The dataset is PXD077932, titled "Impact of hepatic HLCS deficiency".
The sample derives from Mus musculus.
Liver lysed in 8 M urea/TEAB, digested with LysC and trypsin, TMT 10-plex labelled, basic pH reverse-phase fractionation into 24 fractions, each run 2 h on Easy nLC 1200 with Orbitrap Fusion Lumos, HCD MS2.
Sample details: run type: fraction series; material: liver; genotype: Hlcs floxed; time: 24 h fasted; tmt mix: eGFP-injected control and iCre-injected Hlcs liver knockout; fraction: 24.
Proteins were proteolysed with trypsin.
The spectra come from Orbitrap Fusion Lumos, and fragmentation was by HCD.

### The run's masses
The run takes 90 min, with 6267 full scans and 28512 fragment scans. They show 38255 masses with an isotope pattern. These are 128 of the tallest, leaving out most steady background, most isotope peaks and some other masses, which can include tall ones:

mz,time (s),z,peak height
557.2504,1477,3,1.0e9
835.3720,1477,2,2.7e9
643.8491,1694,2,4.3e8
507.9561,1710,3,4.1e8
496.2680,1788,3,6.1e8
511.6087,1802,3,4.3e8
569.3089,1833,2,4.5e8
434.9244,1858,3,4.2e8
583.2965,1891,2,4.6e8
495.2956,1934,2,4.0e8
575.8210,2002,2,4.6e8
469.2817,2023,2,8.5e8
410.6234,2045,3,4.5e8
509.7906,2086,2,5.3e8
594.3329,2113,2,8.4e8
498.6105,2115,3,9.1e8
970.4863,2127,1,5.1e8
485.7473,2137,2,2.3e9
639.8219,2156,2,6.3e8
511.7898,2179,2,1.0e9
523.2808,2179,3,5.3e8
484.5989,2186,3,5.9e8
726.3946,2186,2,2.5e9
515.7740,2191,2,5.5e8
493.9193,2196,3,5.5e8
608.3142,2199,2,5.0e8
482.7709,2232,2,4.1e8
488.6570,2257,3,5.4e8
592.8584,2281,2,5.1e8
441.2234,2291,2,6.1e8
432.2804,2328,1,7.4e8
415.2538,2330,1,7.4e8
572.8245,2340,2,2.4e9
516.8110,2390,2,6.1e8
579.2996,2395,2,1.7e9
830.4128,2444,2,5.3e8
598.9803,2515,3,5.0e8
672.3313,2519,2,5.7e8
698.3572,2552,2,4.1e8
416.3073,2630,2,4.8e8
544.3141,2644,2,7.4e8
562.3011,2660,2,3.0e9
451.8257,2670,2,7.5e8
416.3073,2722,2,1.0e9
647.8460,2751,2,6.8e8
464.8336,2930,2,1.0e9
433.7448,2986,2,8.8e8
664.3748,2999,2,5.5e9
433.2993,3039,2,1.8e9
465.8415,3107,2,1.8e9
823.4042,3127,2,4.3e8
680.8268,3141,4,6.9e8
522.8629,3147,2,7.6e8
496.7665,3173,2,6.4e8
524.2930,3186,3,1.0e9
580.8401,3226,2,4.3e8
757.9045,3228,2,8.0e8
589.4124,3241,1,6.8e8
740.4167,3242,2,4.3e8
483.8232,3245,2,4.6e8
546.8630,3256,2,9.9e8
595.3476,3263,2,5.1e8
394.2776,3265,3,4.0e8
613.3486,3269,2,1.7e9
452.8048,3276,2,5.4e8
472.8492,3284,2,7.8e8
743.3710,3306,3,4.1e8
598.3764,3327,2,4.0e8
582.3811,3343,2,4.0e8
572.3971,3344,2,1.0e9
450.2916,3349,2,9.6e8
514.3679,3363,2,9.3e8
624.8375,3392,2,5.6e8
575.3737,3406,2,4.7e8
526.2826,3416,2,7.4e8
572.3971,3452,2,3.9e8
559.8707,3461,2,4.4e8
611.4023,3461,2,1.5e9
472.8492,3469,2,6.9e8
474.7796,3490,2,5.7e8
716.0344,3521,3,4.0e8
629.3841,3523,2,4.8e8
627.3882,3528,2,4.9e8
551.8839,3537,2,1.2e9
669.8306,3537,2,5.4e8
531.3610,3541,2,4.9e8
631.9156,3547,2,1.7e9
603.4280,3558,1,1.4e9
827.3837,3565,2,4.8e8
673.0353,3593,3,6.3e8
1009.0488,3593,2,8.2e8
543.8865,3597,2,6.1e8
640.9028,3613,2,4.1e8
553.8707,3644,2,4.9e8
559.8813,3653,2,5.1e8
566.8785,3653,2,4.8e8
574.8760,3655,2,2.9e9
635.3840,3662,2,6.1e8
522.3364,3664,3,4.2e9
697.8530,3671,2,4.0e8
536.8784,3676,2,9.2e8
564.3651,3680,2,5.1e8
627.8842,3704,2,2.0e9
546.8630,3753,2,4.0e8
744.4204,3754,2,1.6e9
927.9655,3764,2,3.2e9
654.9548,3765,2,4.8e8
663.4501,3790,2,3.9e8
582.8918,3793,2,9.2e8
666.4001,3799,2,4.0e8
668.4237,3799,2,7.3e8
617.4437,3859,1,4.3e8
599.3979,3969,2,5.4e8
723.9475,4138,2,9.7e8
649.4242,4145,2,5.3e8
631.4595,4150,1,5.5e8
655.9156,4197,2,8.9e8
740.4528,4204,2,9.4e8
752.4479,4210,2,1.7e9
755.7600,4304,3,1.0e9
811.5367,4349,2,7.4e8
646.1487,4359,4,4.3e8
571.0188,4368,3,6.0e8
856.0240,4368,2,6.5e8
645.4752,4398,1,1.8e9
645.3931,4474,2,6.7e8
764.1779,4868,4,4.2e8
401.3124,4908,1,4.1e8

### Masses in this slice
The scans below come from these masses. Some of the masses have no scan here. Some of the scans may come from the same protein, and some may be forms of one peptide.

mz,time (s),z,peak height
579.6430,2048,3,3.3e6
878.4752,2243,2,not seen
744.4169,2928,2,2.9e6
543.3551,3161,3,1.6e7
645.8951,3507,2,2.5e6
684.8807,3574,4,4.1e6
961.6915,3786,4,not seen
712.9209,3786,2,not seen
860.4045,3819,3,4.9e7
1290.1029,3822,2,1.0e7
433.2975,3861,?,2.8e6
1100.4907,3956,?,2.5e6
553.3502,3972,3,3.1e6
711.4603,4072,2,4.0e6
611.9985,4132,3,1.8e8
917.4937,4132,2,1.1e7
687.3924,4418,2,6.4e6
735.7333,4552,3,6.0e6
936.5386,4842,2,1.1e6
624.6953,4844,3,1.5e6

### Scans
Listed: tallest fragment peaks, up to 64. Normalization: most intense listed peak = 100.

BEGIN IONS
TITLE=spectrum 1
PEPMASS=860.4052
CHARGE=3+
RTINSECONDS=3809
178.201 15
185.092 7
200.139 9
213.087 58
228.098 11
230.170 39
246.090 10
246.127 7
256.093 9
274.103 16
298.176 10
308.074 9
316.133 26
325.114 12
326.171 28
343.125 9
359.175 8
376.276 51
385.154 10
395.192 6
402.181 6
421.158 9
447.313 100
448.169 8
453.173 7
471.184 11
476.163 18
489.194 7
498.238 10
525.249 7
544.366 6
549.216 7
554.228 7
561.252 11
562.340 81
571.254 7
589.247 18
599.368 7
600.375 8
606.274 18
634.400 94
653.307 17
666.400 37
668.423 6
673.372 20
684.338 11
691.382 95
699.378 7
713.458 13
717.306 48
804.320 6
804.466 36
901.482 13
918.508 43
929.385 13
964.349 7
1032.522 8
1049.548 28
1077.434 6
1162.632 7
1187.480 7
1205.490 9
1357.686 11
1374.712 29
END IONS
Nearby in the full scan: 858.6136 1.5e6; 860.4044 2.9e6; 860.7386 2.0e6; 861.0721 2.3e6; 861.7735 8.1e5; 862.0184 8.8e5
Proposed peptide: DGTSQPAM(+15.99)C(+57.02)LQPDIMNLEDAK(+229.16) (highly likely)
From: Pyrethroid hydrolase Ces2a (Ces2a, Q8QZR3)
Explained peaks: PD-CO internal at 185.092 | PD internal at 213.087 | cleaved tag at 230.170 | MN internal at 246.090 | b3-H2O at 256.093 | b3 at 274.103 | M(+15.99)C(+57.02) internal at 308.074 | PAM(+15.99) internal at 316.133 | PDI internal at 326.171 | b4-H2O at 343.125 | IMN internal at 359.175 | y1 at 376.276 | C(+57.02)LQ internal at 402.181 | M(+15.99)C(+57.02)L internal at 421.158 | y2 at 447.313 | b5-H2O at 471.184 | PAM(+15.99)C(+57.02) internal at 476.163 | b5 at 489.194 | M(+15.99)C(+57.02)LQ internal at 549.216 | y3 at 562.340 | PDIMN internal at 571.254 | PAM(+15.99)C(+57.02)L internal at 589.247 | y4-H2O at 673.372 | PDIMNL internal at 684.338 | y4 at 691.382 | PAM(+15.99)C(+57.02)LQ internal at 717.306 | b8 at 804.320 | y5 at 804.466 | y6-NH3 at 901.482 | y6 at 918.508 | b9 at 964.349 | y7-NH3 at 1032.522 | y7 at 1049.548 | b10 at 1077.434 | y8 at 1162.632 | b11-H2O at 1187.480 | b11 at 1205.490 | y10-NH3 at 1357.686 | y10 at 1374.712

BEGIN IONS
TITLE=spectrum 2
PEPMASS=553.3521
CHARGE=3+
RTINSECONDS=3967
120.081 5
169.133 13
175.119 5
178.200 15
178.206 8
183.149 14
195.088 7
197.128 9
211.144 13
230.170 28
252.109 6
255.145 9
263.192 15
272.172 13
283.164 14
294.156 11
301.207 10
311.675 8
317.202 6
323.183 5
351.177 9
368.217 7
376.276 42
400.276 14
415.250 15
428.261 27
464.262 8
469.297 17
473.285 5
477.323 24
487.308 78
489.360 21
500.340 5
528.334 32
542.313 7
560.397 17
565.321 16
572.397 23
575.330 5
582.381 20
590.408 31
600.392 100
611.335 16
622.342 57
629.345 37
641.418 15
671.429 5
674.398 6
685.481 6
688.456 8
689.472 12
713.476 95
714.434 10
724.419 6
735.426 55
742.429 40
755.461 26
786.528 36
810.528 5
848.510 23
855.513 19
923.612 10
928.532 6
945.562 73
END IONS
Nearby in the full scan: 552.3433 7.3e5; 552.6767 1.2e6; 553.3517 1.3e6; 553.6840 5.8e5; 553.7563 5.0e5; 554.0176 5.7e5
Proposed peptide: (+229.16)-AVSILPLLGHGVPR (highly likely)
From: WW domain-binding protein 11 (Wbp11, Q923D5)
Explained peaks: VP-CO internal at 169.133 | y1 at 175.119 | LP-CO internal at 183.149 | GH internal at 195.088 | VP internal at 197.128 | LP internal at 211.144 | cleaved tag at 230.170 | GHG internal at 252.109 | y2-NH3 at 255.145 | y2 at 272.172 | y5 2+ at 283.164 | HGV internal at 294.156 | b1 at 301.207 | y6 2+ at 311.675 | GHGV internal at 351.177 | y7 2+ at 368.217 | b2 at 400.276 | y4 at 428.261 | b3-H2O at 469.297 | y9 2+ at 473.285 | b3 at 487.308 | y5 at 565.321 | a4 at 572.397 | PLLGHG internal at 575.330 | b4-H2O at 582.381 | b4 at 600.392 | y6 at 622.342 | a5 at 685.481 | b5 at 713.476 | y7 at 735.426 | b6 at 810.528 | y8 at 848.510 | b7 at 923.612 | y9-NH3 at 928.532 | y9 at 945.562

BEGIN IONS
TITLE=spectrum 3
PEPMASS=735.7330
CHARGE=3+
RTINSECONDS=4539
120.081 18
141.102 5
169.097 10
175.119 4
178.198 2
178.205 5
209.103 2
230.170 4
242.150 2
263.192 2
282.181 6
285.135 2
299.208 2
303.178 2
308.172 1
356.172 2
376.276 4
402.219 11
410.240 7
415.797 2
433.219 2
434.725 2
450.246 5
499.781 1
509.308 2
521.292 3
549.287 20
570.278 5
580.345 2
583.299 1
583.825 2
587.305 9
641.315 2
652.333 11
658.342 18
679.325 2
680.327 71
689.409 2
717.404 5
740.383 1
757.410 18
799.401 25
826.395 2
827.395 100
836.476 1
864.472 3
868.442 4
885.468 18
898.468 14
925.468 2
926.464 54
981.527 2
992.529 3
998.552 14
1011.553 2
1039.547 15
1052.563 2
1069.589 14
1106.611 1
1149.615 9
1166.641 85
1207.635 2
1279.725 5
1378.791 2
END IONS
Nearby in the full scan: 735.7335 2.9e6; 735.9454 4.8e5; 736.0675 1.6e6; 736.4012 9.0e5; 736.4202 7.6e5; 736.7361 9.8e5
Proposed peptide: (+229.16)-GDFMFVIPALQVAHFQR (almost certain)
From: Pyrethroid hydrolase Ces2a (Ces2a, Q8QZR3) (or a close relative)
Explained peaks: F immonium at 120.081 | PA-CO internal at 141.102 | PA internal at 169.097 | y1 at 175.119 | AH internal at 209.103 | cleaved tag at 230.170 | LQ internal at 242.150 | IPA internal at 282.181 | HF internal at 285.135 | y2 at 303.178 | VAH internal at 308.172 | AHF internal at 356.172 | b2 at 402.219 | PALQ internal at 410.240 | y3-NH3 at 433.219 | y7-NH3 2+ at 434.725 | y3 at 450.246 | y8 2+ at 499.781 | PALQV internal at 509.308 | a3 at 521.292 | b3 at 549.287 | y4-NH3 at 570.278 | PALQVA internal at 580.345 | y10 2+ at 583.825 | y4 at 587.305 | y5-NH3 at 641.315 | a4 at 652.333 | y5 at 658.342 | b4 at 680.327 | y6-NH3 at 740.383 | y6 at 757.410 | a5 at 799.401 | b5 at 827.395 | y7-NH3 at 868.442 | y7 at 885.468 | a6 at 898.468 | b6 at 926.464 | y8-NH3 at 981.527 | y8 at 998.552 | a7 at 1011.553 | b7 at 1039.547 | y9-NH3 at 1052.563 | y9 at 1069.589 | y10-NH3 at 1149.615 | y10 at 1166.641 | b9 at 1207.635 | y11 at 1279.725 | y12 at 1378.791

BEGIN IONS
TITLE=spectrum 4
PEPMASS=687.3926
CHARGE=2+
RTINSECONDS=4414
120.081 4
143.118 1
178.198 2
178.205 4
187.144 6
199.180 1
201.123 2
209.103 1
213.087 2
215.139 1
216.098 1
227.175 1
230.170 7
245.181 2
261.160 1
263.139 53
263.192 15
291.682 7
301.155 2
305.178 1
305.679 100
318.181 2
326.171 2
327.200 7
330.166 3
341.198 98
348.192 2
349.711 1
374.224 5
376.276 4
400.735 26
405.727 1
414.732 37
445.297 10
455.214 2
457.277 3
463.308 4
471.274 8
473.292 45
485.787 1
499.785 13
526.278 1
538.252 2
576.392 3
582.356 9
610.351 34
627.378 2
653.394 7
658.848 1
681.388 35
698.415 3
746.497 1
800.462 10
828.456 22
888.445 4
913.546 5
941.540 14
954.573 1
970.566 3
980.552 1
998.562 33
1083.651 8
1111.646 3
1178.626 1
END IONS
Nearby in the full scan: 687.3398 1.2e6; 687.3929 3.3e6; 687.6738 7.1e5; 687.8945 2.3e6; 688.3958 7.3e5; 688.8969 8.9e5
Proposed peptide: (+229.16)-SGVHAFLGIPF (almost certain)
From: Pyrethroid hydrolase Ces2a (Ces2a, Q8QZR3)
Explained peaks: F immonium at 120.081 | HA internal at 209.103 | cleaved tag at 230.170 | FL internal at 261.160 | y2 at 263.139 | FLG internal at 318.181 | b5 2+ at 341.198 | b2 at 374.224 | b6-H2O 2+ at 405.727 | b6 2+ at 414.732 | a3 at 445.297 | b7 2+ at 471.274 | b3 at 473.292 | b8 2+ at 499.785 | a4 at 582.356 | b4 at 610.351 | a5 at 653.394 | b5 at 681.388 | a6 at 800.462 | b6 at 828.456 | a7 at 913.546 | b7 at 941.540 | a8 at 970.566 | b8-H2O at 980.552 | b8 at 998.562 | a9 at 1083.651 | b9 at 1111.646

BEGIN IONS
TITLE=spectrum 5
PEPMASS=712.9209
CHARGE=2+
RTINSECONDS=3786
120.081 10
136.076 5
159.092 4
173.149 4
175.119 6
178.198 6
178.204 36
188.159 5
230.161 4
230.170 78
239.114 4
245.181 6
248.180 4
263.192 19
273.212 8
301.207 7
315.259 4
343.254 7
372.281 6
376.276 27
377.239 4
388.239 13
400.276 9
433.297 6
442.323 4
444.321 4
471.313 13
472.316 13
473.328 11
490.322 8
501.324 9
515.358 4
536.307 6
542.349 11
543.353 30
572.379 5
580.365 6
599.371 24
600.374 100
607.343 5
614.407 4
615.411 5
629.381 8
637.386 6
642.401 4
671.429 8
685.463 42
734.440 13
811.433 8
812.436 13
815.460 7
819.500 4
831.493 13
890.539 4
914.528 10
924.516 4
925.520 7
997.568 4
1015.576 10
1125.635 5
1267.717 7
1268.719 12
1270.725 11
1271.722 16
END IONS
Proposed peptide: (+229.16)-ASILGFAC(+57.02)K(+229.16) (almost certain)
From: Glutamyl aminopeptidase (Enpep, P16406)
Explained peaks: F immonium at 120.081 | cleaved tag at 230.170 | a1 at 273.212 | b1 at 301.207 | y1 at 376.276 | b2 at 388.239 | a3 at 473.328 | b3 at 501.324 | y2 at 536.307 | y3 at 607.343 | b4 at 614.407 | b5 at 671.429 | y5 at 811.433 | y6 at 924.516

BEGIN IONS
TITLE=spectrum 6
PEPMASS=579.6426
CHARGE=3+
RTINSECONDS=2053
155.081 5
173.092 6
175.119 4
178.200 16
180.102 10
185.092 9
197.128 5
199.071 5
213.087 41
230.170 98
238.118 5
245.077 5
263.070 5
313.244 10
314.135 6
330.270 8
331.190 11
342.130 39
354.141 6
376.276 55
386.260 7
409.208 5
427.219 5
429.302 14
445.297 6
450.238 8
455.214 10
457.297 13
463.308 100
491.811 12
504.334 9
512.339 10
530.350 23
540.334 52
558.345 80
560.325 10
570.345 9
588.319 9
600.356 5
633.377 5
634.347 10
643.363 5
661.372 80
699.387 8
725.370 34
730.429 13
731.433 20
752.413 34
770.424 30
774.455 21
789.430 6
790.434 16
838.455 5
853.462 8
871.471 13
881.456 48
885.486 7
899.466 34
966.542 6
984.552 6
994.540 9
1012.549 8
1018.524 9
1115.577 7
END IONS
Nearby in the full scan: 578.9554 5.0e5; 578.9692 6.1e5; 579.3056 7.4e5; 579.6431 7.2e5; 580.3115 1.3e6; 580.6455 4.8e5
Proposed peptide: EAK(+229.16)PDELM(+15.99)DSK(+229.16) (almost certain)
From: Vesicle-associated membrane protein-associated protein A (Vapa, Q9WV55)
Explained peaks: a2 at 173.092 | PD-CO internal at 185.092 | PD internal at 213.087 | cleaved tag at 230.170 | DE internal at 245.077 | M(+15.99)D internal at 263.070 | PDE internal at 342.130 | y1 at 376.276 | AK(+229.16) internal at 429.302 | y2-H2O at 445.297 | b6 2+ at 450.238 | PDEL internal at 455.214 | y2 at 463.308 | a3 at 530.350 | b3-H2O at 540.334 | b3 at 558.345 | y3-H2O at 560.325 | K(+229.16)PD internal at 570.345 | y4-CH4SO at 661.372 | K(+229.16)PDE internal at 699.387 | y4 at 725.370 | b5-H2O at 752.413 | b5 at 770.424 | y5-CH4SO at 774.455 | y5 at 838.455 | a6 at 871.471 | b6-H2O at 881.456 | b6 at 899.466 | a7 at 984.552 | b7-H2O at 994.540 | b7 at 1012.549 | y7-CH4SO at 1018.524 | y8-CH4SO at 1115.577

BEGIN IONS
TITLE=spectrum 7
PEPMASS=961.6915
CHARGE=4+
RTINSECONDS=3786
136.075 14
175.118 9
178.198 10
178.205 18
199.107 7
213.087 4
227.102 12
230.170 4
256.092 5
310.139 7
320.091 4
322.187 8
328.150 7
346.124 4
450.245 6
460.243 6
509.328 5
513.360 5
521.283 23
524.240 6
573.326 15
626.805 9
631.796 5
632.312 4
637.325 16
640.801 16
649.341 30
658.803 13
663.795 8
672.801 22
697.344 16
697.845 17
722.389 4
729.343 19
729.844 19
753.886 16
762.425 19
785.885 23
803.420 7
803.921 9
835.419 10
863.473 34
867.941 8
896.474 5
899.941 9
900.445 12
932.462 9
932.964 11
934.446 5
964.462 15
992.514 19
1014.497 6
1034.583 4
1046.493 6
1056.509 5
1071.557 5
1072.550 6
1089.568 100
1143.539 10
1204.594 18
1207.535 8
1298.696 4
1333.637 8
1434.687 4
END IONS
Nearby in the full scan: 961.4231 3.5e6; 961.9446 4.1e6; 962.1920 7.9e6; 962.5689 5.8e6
Proposed peptide: (+229.16)-M(+31.99)MLPPEC(+57.02)SHLLVEEYM(+15.99)GDTEDPETLQAQFR (about even); else (+229.16)-MM(+31.99)LPPEC(+57.02)SHLLVEEYM(+15.99)GDTEDPETLQAQFR (about even)
Localization is not certain.
From: Pyrethroid hydrolase Ces2a (Ces2a, Q8QZR3)
Explained peaks for the leading candidate: Y immonium at 136.075 | y1 at 175.118 | PE-CO internal at 199.107 | DP internal at 213.087 | PE internal at 227.102 | cleaved tag at 230.170 | PET-H2O internal at 310.139 | M(+15.99)GD internal at 320.091 | y2 at 322.187 | PET internal at 328.150 | DTE internal at 346.124 | y3 at 450.245 | y4 at 521.283 | b2 at 524.240 | y5-NH3 at 632.312 | b3 at 637.325 | y5 at 649.341 | y11-NH3 2+ at 658.803 | b9-H2O 2+ at 663.795 | b9 2+ at 672.801 | b10 2+ at 729.343 | b10 2+ 13C at 729.844 | y6 at 762.425 | b11 2+ at 785.885 | b12 2+ at 835.419 | y7 at 863.473 | b13 2+ at 899.941 | b13 2+ 13C at 900.445 | b14 2+ at 964.462 | y8 at 992.514 | y9-H2O at 1071.557 | y9-NH3 at 1072.550 | y9 at 1089.568 | y10 at 1204.594 | b8 at 1207.535 | y11 at 1333.637 | y12 at 1434.687

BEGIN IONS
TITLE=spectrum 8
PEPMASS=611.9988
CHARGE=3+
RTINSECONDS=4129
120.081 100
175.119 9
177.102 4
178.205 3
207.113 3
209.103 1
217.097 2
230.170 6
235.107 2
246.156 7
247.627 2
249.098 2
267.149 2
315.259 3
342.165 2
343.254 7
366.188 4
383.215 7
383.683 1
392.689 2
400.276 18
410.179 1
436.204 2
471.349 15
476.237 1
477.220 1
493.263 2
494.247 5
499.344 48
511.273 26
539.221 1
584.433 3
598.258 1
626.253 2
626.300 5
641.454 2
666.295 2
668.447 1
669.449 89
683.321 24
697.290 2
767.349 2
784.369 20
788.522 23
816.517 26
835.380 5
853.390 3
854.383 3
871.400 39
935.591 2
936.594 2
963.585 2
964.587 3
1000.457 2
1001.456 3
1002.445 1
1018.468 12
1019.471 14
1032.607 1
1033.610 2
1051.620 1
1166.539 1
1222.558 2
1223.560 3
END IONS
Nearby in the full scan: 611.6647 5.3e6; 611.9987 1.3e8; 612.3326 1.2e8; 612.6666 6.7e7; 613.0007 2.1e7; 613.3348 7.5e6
Proposed peptide: (+229.16)-LGVLGFFSTGDQHAR (almost certain)
From: Pyrethroid hydrolase Ces2a (Ces2a, Q8QZR3) (or a close relative)
Explained peaks: F immonium at 120.081 | y1 at 175.119 | FS-CO internal at 207.113 | HA internal at 209.103 | FS-H2O internal at 217.097 | cleaved tag at 230.170 | FS internal at 235.107 | y2 at 246.156 | y4-NH3 2+ at 247.627 | a1 at 315.259 | y6 2+ at 342.165 | b1 at 343.254 | y3-NH3 at 366.188 | y3 at 383.215 | y7-H2O 2+ at 383.683 | y7 2+ at 392.689 | b2 at 400.276 | y8 2+ at 436.204 | a3 at 471.349 | y4-H2O at 493.263 | y4-NH3 at 494.247 | b3 at 499.344 | y4 at 511.273 | y5 at 626.300 | a5 at 641.454 | y6-NH3 at 666.295 | b5 at 669.449 | y6 at 683.321 | y7-NH3 at 767.349 | y7 at 784.369 | a6 at 788.522 | b6 at 816.517 | y8-H2O at 853.390 | y8-NH3 at 854.383 | y8 at 871.400 | a7 at 935.591 | b7 at 963.585 | y9-H2O at 1000.457 | y9 at 1018.468 | y9 13C at 1019.471 | b8-H2O at 1032.607 | y11 at 1222.558

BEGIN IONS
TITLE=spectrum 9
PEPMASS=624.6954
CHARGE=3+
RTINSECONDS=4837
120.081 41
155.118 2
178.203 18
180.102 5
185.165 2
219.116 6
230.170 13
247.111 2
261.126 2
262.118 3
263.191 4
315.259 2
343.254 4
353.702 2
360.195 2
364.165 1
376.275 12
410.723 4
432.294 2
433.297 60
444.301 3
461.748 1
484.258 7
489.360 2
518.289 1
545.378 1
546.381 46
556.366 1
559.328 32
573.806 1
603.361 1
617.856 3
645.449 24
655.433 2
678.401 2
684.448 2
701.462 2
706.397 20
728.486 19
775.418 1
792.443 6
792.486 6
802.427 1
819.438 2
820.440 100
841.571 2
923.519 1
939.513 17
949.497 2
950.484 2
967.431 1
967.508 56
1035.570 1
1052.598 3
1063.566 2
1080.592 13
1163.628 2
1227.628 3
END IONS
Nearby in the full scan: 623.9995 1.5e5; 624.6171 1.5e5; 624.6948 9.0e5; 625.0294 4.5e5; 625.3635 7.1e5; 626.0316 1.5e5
Proposed peptide: (+229.16)-LTDFNFLM(+15.99)VLGK(+229.16) (almost certain)
From: Protein kinase C alpha type (Prkca, P20444) (or a close relative)
Explained peaks: F immonium at 120.081 | M(+15.99)V-CO internal at 219.116 | cleaved tag at 230.170 | M(+15.99)V internal at 247.111 | LM(+15.99) internal at 261.126 | FN internal at 262.118 | a1 at 315.259 | b1 at 343.254 | LM(+15.99)V internal at 360.195 | y1 at 376.275 | y2 at 433.297 | b2 at 444.301 | y3 at 546.381 | b3 at 559.328 | precursor-CH4SO 3+ at 603.361 | y4 at 645.449 | a4 at 678.401 | b4 at 706.397 | y5-CH4SO at 728.486 | a5 at 792.443 | y5 at 792.486 | b5-H2O at 802.427 | b5 at 820.440 | y6-CH4SO at 841.571 | a6 at 939.513 | b6-H2O at 949.497 | b6-NH3 at 950.484 | b6 at 967.508 | a7 at 1052.598 | b7-NH3 at 1063.566 | b7 at 1080.592 | b8-CH4SO at 1163.628 | b8 at 1227.628

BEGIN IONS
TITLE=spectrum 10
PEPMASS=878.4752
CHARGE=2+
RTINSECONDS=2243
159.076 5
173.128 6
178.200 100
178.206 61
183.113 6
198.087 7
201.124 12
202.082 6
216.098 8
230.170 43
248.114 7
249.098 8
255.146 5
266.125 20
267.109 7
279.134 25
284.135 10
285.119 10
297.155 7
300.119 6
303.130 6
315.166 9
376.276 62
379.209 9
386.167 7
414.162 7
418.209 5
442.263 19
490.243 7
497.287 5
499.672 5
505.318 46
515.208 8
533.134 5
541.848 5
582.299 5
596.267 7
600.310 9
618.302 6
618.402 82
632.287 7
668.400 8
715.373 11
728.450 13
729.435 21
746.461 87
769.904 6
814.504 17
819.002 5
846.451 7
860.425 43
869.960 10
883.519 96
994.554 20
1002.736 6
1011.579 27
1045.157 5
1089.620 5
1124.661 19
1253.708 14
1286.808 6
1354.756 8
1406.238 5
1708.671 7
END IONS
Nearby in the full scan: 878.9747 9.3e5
Proposed peptide: VTNSTELQHQLEK(+229.16) (almost certain)
From: Early endosome antigen 1 (Eea1, Q8BL66)
Explained peaks: a2 at 173.128 | b2-H2O at 183.113 | TN-H2O internal at 198.087 | b2 at 201.124 | NS internal at 202.082 | TN internal at 216.098 | cleaved tag at 230.170 | QH internal at 266.125 | TNS-H2O internal at 285.119 | b3-H2O at 297.155 | TNS internal at 303.130 | b3 at 315.166 | y1 at 376.276 | LQH internal at 379.209 | y6-H2O 2+ at 497.287 | y2 at 505.318 | y3 at 618.402 | b6 at 632.287 | y4-H2O at 728.450 | y4-NH3 at 729.435 | y4 at 746.461 | y11-NH3 2+ at 769.904 | precursor-NH3 2+ at 869.960 | y5 at 883.519 | y6-NH3 at 994.554 | y6 at 1011.579 | y7 at 1124.661 | y8 at 1253.708 | y9 at 1354.756

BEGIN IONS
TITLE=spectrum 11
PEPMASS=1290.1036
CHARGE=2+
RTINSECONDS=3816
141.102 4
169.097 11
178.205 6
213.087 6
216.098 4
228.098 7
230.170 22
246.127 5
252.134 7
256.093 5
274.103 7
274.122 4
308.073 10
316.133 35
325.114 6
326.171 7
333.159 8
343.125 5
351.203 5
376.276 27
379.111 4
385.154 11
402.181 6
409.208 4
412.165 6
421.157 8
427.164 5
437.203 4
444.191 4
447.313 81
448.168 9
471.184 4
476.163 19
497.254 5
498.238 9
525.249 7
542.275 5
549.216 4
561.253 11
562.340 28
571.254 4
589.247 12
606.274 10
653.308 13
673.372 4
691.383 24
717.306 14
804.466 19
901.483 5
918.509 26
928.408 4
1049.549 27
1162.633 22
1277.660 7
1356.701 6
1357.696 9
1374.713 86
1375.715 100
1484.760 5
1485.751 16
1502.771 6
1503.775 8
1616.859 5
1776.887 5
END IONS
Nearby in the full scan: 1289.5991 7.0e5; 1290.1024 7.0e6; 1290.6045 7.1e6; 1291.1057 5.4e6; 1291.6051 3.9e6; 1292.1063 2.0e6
Same neutral mass as scan 1, at another charge and at about the same time. Recurring here: scan 1's y2, y3, y4, y5, y6, y7, y8 and y10.
Proposed peptide: DGTSQPAM(+15.99)C(+57.02)LQPDIMNLEDAK(+229.16) (almost certain)
From: Pyrethroid hydrolase Ces2a (Ces2a, Q8QZR3)
Explained peaks: PA-CO internal at 141.102 | PA internal at 169.097 | PD internal at 213.087 | SQ internal at 216.098 | cleaved tag at 230.170 | C(+57.02)L-CO internal at 246.127 | b3-H2O at 256.093 | b3 at 274.103 | C(+57.02)L internal at 274.122 | M(+15.99)C(+57.02) internal at 308.073 | PAM(+15.99) internal at 316.133 | PDI internal at 326.171 | b4-H2O at 343.125 | y1 at 376.276 | AM(+15.99)C(+57.02) internal at 379.111 | C(+57.02)LQ internal at 402.181 | M(+15.99)C(+57.02)L internal at 421.157 | QPAM(+15.99) internal at 444.191 | y2 at 447.313 | b5-H2O at 471.184 | PAM(+15.99)C(+57.02) internal at 476.163 | M(+15.99)C(+57.02)LQ internal at 549.216 | y3 at 562.340 | PDIMN internal at 571.254 | PAM(+15.99)C(+57.02)L internal at 589.247 | y4-H2O at 673.372 | y4 at 691.383 | PAM(+15.99)C(+57.02)LQ internal at 717.306 | y5 at 804.466 | y6-NH3 at 901.483 | y6 at 918.509 | y7 at 1049.549 | y8 at 1162.633 | y9 at 1277.660 | y10-H2O at 1356.701 | y10-NH3 at 1357.696 | y10 at 1374.713 | y10 13C at 1375.715 | y11-H2O at 1484.760 | y11-NH3 at 1485.751 | y11 at 1502.771 | y11 13C at 1503.775

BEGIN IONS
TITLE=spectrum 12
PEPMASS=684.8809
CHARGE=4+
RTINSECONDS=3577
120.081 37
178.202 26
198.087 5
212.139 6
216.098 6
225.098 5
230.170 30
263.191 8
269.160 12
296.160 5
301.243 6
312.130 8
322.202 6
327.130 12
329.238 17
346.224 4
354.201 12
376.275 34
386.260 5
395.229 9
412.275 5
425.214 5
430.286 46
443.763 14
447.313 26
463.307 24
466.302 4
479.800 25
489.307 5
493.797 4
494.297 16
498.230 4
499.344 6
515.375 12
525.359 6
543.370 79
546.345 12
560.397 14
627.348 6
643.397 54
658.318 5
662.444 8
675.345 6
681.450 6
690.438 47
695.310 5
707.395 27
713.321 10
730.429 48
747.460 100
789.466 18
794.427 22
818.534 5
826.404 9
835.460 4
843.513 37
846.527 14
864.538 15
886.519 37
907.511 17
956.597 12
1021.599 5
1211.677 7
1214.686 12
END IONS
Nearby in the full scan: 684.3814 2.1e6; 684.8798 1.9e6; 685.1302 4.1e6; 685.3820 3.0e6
Proposed peptide: (+229.16)-VTIFGVSAGGTSVSSHILSPM(+15.99)SK(+229.16) (almost certain)
From: Pyrethroid hydrolase Ces2a (Ces2a, Q8QZR3)
Explained peaks: F immonium at 120.081 | SAG-H2O internal at 198.087 | SAG internal at 216.098 | SH internal at 225.098 | cleaved tag at 230.170 | a1 at 301.243 | SSH internal at 312.130 | y4-CH4SO 2+ at 322.202 | b1 at 329.238 | y4 2+ at 354.201 | y1 at 376.275 | b2-H2O at 412.275 | SSHI internal at 425.214 | b2 at 430.286 | y2 at 463.307 | a3 at 515.375 | b3-H2O at 525.359 | b3 at 543.370 | y3-CH4SO at 546.345 | y4-CH4SO at 643.397 | a4 at 662.444 | b4 at 690.438 | y4 at 707.395 | y5-CH4SO at 730.429 | b5 at 747.460 | y5 at 794.427 | a6 at 818.534 | y6-CH4SO at 843.513 | b6 at 846.527 | y6 at 907.511 | y7-CH4SO at 956.597

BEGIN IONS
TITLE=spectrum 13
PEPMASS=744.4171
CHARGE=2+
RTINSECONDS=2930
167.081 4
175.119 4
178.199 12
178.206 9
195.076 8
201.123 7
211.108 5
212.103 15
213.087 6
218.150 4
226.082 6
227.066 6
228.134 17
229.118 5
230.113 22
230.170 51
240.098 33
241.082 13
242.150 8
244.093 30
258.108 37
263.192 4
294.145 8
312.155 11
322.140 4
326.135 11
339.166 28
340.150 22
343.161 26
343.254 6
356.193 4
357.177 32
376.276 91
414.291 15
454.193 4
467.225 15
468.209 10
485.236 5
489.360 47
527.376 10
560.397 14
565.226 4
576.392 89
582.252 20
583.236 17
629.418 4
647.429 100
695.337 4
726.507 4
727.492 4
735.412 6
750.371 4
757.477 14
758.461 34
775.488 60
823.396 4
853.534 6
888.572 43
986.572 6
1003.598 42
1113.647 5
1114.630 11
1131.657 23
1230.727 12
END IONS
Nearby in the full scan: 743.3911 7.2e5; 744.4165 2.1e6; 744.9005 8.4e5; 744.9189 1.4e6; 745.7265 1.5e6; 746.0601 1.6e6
Proposed peptide: QEVQDLQASLK(+229.16) (almost certain)
From: Early endosome antigen 1 (Eea1, Q8BL66)
Explained peaks: SL internal at 201.123 | EV-H2O internal at 211.108 | VQ internal at 228.134 | EV internal at 229.118 | a2 at 230.113 | cleaved tag at 230.170 | b2-H2O at 240.098 | b2-NH3 at 241.082 | LQ internal at 242.150 | QD internal at 244.093 | b2 at 258.108 | b3-H2O at 339.166 | b3-NH3 at 340.150 | VQD internal at 343.161 | b3 at 357.177 | y1 at 376.276 | b4-H2O at 467.225 | b4-NH3 at 468.209 | b4 at 485.236 | y2 at 489.360 | y3 at 576.392 | b5-H2O at 582.252 | b5-NH3 at 583.236 | y4-H2O at 629.418 | y4 at 647.429 | b6-H2O at 695.337 | precursor-H2O 2+ at 735.412 | y5-H2O at 757.477 | y5-NH3 at 758.461 | y5 at 775.488 | b7-H2O at 823.396 | y6 at 888.572 | y7-NH3 at 986.572 | y7 at 1003.598 | y8-H2O at 1113.647 | y8-NH3 at 1114.630 | y8 at 1131.657 | y9 at 1230.727

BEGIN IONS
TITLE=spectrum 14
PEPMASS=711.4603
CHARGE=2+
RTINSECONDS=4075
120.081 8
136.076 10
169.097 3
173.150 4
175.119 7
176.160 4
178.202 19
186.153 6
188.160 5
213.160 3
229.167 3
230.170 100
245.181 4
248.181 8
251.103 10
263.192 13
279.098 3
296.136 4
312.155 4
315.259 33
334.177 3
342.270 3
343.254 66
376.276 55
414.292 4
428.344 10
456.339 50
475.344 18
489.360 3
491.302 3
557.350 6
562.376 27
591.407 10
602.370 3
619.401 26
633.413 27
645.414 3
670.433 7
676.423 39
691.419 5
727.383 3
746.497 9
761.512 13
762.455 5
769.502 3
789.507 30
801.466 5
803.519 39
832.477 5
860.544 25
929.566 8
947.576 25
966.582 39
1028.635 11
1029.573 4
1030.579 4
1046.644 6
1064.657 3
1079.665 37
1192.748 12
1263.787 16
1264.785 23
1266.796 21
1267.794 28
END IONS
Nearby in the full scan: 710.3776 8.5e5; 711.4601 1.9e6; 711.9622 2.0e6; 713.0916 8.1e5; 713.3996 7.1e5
Proposed peptide: (+229.16)-LLYGLASVK(+229.16) (almost certain)
From: Glutamyl aminopeptidase (Enpep, P16406)
Explained peaks: Y immonium at 136.076 | cleaved tag at 230.170 | a1 at 315.259 | LYG internal at 334.177 | b1 at 343.254 | y1 at 376.276 | a2 at 428.344 | b2 at 456.339 | y2 at 475.344 | y3 at 562.376 | a3 at 591.407 | b3 at 619.401 | y4 at 633.413 | b4 at 676.423 | y5 at 746.497 | a5 at 761.512 | b5 at 789.507 | y6 at 803.519 | b6 at 860.544 | b7-H2O at 929.566 | b7 at 947.576 | y7 at 966.582 | b8-H2O at 1028.635 | b8 at 1046.644 | y8 at 1079.665

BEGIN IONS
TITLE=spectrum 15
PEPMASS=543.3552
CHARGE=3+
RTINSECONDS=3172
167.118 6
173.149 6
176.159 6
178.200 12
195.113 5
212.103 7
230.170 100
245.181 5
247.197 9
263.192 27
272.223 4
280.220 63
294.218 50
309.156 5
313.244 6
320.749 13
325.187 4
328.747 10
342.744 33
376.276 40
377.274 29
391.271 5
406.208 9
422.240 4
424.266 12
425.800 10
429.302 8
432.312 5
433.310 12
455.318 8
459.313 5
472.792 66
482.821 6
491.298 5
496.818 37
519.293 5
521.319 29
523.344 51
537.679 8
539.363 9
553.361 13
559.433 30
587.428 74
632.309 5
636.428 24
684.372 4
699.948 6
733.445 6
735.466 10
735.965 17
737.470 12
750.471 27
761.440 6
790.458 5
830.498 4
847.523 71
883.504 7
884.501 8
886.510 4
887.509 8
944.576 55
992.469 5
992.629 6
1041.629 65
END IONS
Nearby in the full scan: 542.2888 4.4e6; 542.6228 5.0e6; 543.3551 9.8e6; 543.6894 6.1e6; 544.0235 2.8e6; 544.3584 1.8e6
Proposed peptide: (+229.16)-K(+229.16)PPPNLFK(+229.16) (almost certain)
From: Calpain-2 catalytic subunit (Capn2, O08529)
Explained peaks: PP-CO internal at 167.118 | PP internal at 195.113 | PN internal at 212.103 | cleaved tag at 230.170 | b1 2+ at 294.218 | PPN internal at 309.156 | PNL internal at 325.187 | b2 2+ at 342.744 | y1 at 376.276 | b3 2+ at 391.271 | PPPN internal at 406.208 | PPNL internal at 422.240 | y5 2+ at 424.266 | y6 2+ at 472.792 | b5 2+ at 496.818 | PPPNL internal at 519.293 | y7 2+ at 521.319 | y2 at 523.344 | precursor-NH3 3+ at 537.679 | b6 2+ at 553.361 | a1 at 559.433 | b1 at 587.428 | y3 at 636.428 | y4-NH3 at 733.445 | y4 at 750.471 | y5-NH3 at 830.498 | y5 at 847.523 | y6 at 944.576 | b5 at 992.629 | y7 at 1041.629

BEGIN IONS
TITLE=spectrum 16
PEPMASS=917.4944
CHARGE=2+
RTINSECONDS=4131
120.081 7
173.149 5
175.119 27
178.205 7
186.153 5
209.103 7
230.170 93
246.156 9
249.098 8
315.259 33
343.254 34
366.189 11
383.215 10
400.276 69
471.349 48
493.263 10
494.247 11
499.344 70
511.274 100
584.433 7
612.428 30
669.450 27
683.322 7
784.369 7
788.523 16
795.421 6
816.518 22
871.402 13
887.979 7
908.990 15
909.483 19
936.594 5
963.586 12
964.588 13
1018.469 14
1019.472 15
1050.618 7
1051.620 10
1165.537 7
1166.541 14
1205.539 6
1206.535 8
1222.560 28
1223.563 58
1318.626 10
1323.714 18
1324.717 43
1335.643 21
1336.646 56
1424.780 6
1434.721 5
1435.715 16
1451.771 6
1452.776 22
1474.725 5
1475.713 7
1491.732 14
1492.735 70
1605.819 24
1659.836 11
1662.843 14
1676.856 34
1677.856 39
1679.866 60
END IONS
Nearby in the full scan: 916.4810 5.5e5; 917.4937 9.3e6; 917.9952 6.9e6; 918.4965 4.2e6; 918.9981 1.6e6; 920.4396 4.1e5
The same neutral mass as scan 8, in a different charge state and at about the same time. Recurring here: that scan's y2, y3, y4, y6, y7, y8, y9 and y11.
Proposed peptide: (+229.16)-LGVLGFFSTGDQHAR (almost certain)
From: Pyrethroid hydrolase Ces2a (Ces2a, Q8QZR3) (or a close relative)
Explained peaks: F immonium at 120.081 | y1 at 175.119 | HA internal at 209.103 | cleaved tag at 230.170 | y2 at 246.156 | a1 at 315.259 | b1 at 343.254 | y3-NH3 at 366.189 | y3 at 383.215 | b2 at 400.276 | a3 at 471.349 | y4-H2O at 493.263 | y4-NH3 at 494.247 | b3 at 499.344 | y4 at 511.274 | a4 at 584.433 | b4 at 612.428 | b5 at 669.450 | y6 at 683.322 | y7 at 784.369 | a6 at 788.523 | b6 at 816.518 | y8 at 871.402 | b7 at 963.586 | b7 13C at 964.588 | y9 at 1018.469 | y9 13C at 1019.472 | b8 at 1050.618 | y10 at 1165.537 | y11-NH3 at 1205.539 | y11-NH3 13C at 1206.535 | y11 at 1222.560 | y12-NH3 at 1318.626 | b11 at 1323.714 | y12 at 1335.643 | y13 at 1434.721 | b12 at 1451.771 | y14 at 1491.732

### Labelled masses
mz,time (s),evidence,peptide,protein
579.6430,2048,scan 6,EAK(+229.16)PDELM(+15.99)DSK(+229.16),Vapa
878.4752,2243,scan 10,VTNSTELQHQLEK(+229.16),Eea1
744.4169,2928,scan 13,QEVQDLQASLK(+229.16),Eea1
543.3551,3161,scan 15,(+229.16)-K(+229.16)PPPNLFK(+229.16),Capn2
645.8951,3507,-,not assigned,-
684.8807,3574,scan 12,(+229.16)-VTIFGVSAGGTSVSSHILSPM(+15.99)SK(+229.16),Ces2a
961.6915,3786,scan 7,(+229.16)-M(+31.99)MLPPEC(+57.02)SHLLVEEYM(+15.99)GDTEDPETLQAQFR (site uncertain),Ces2a
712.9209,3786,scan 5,(+229.16)-ASILGFAC(+57.02)K(+229.16),Enpep
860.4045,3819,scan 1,DGTSQPAM(+15.99)C(+57.02)LQPDIMNLEDAK(+229.16),Ces2a
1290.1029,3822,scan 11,DGTSQPAM(+15.99)C(+57.02)LQPDIMNLEDAK(+229.16),Ces2a
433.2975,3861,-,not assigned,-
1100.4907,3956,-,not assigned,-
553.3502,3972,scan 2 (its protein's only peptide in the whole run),(+229.16)-AVSILPLLGHGVPR,Wbp11 (rests on one peptide)
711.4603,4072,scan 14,(+229.16)-LLYGLASVK(+229.16),Enpep
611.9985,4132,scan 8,(+229.16)-LGVLGFFSTGDQHAR,Ces2a (or a close relative)
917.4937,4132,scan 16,(+229.16)-LGVLGFFSTGDQHAR,Ces2a (or a close relative)
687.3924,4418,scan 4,(+229.16)-SGVHAFLGIPF,Ces2a
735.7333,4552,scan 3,(+229.16)-GDFMFVIPALQVAHFQR,Ces2a (or a close relative)
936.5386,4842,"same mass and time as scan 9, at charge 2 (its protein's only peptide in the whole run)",(+229.16)-LTDFNFLM(+15.99)VLGK(+229.16),Prkca (or a close relative) (rests on one peptide)
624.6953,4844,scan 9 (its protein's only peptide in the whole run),(+229.16)-LTDFNFLM(+15.99)VLGK(+229.16),Prkca (or a close relative) (rests on one peptide)

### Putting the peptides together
- Scans 1, 3, 4, 7, 8, 11, 12 and 16: 6 peptides of Pyrethroid hydrolase Ces2a (Ces2a, Q8QZR3). These scans cover residues 53-63, 87-107, 178-192, 221-243, 378-407 and 411-427 of its 558 residues. 2 of the peptides could also come from a close relative.
- Scans 5 and 14: 2 peptides of Glutamyl aminopeptidase (Enpep, P16406). These scans cover residues 737-745 and 810-818 of its 945 residues.
- Scans 10 and 13: 2 peptides of Early endosome antigen 1 (Eea1, Q8BL66). These scans cover residues 90-100 and 473-485 of its 1411 residues.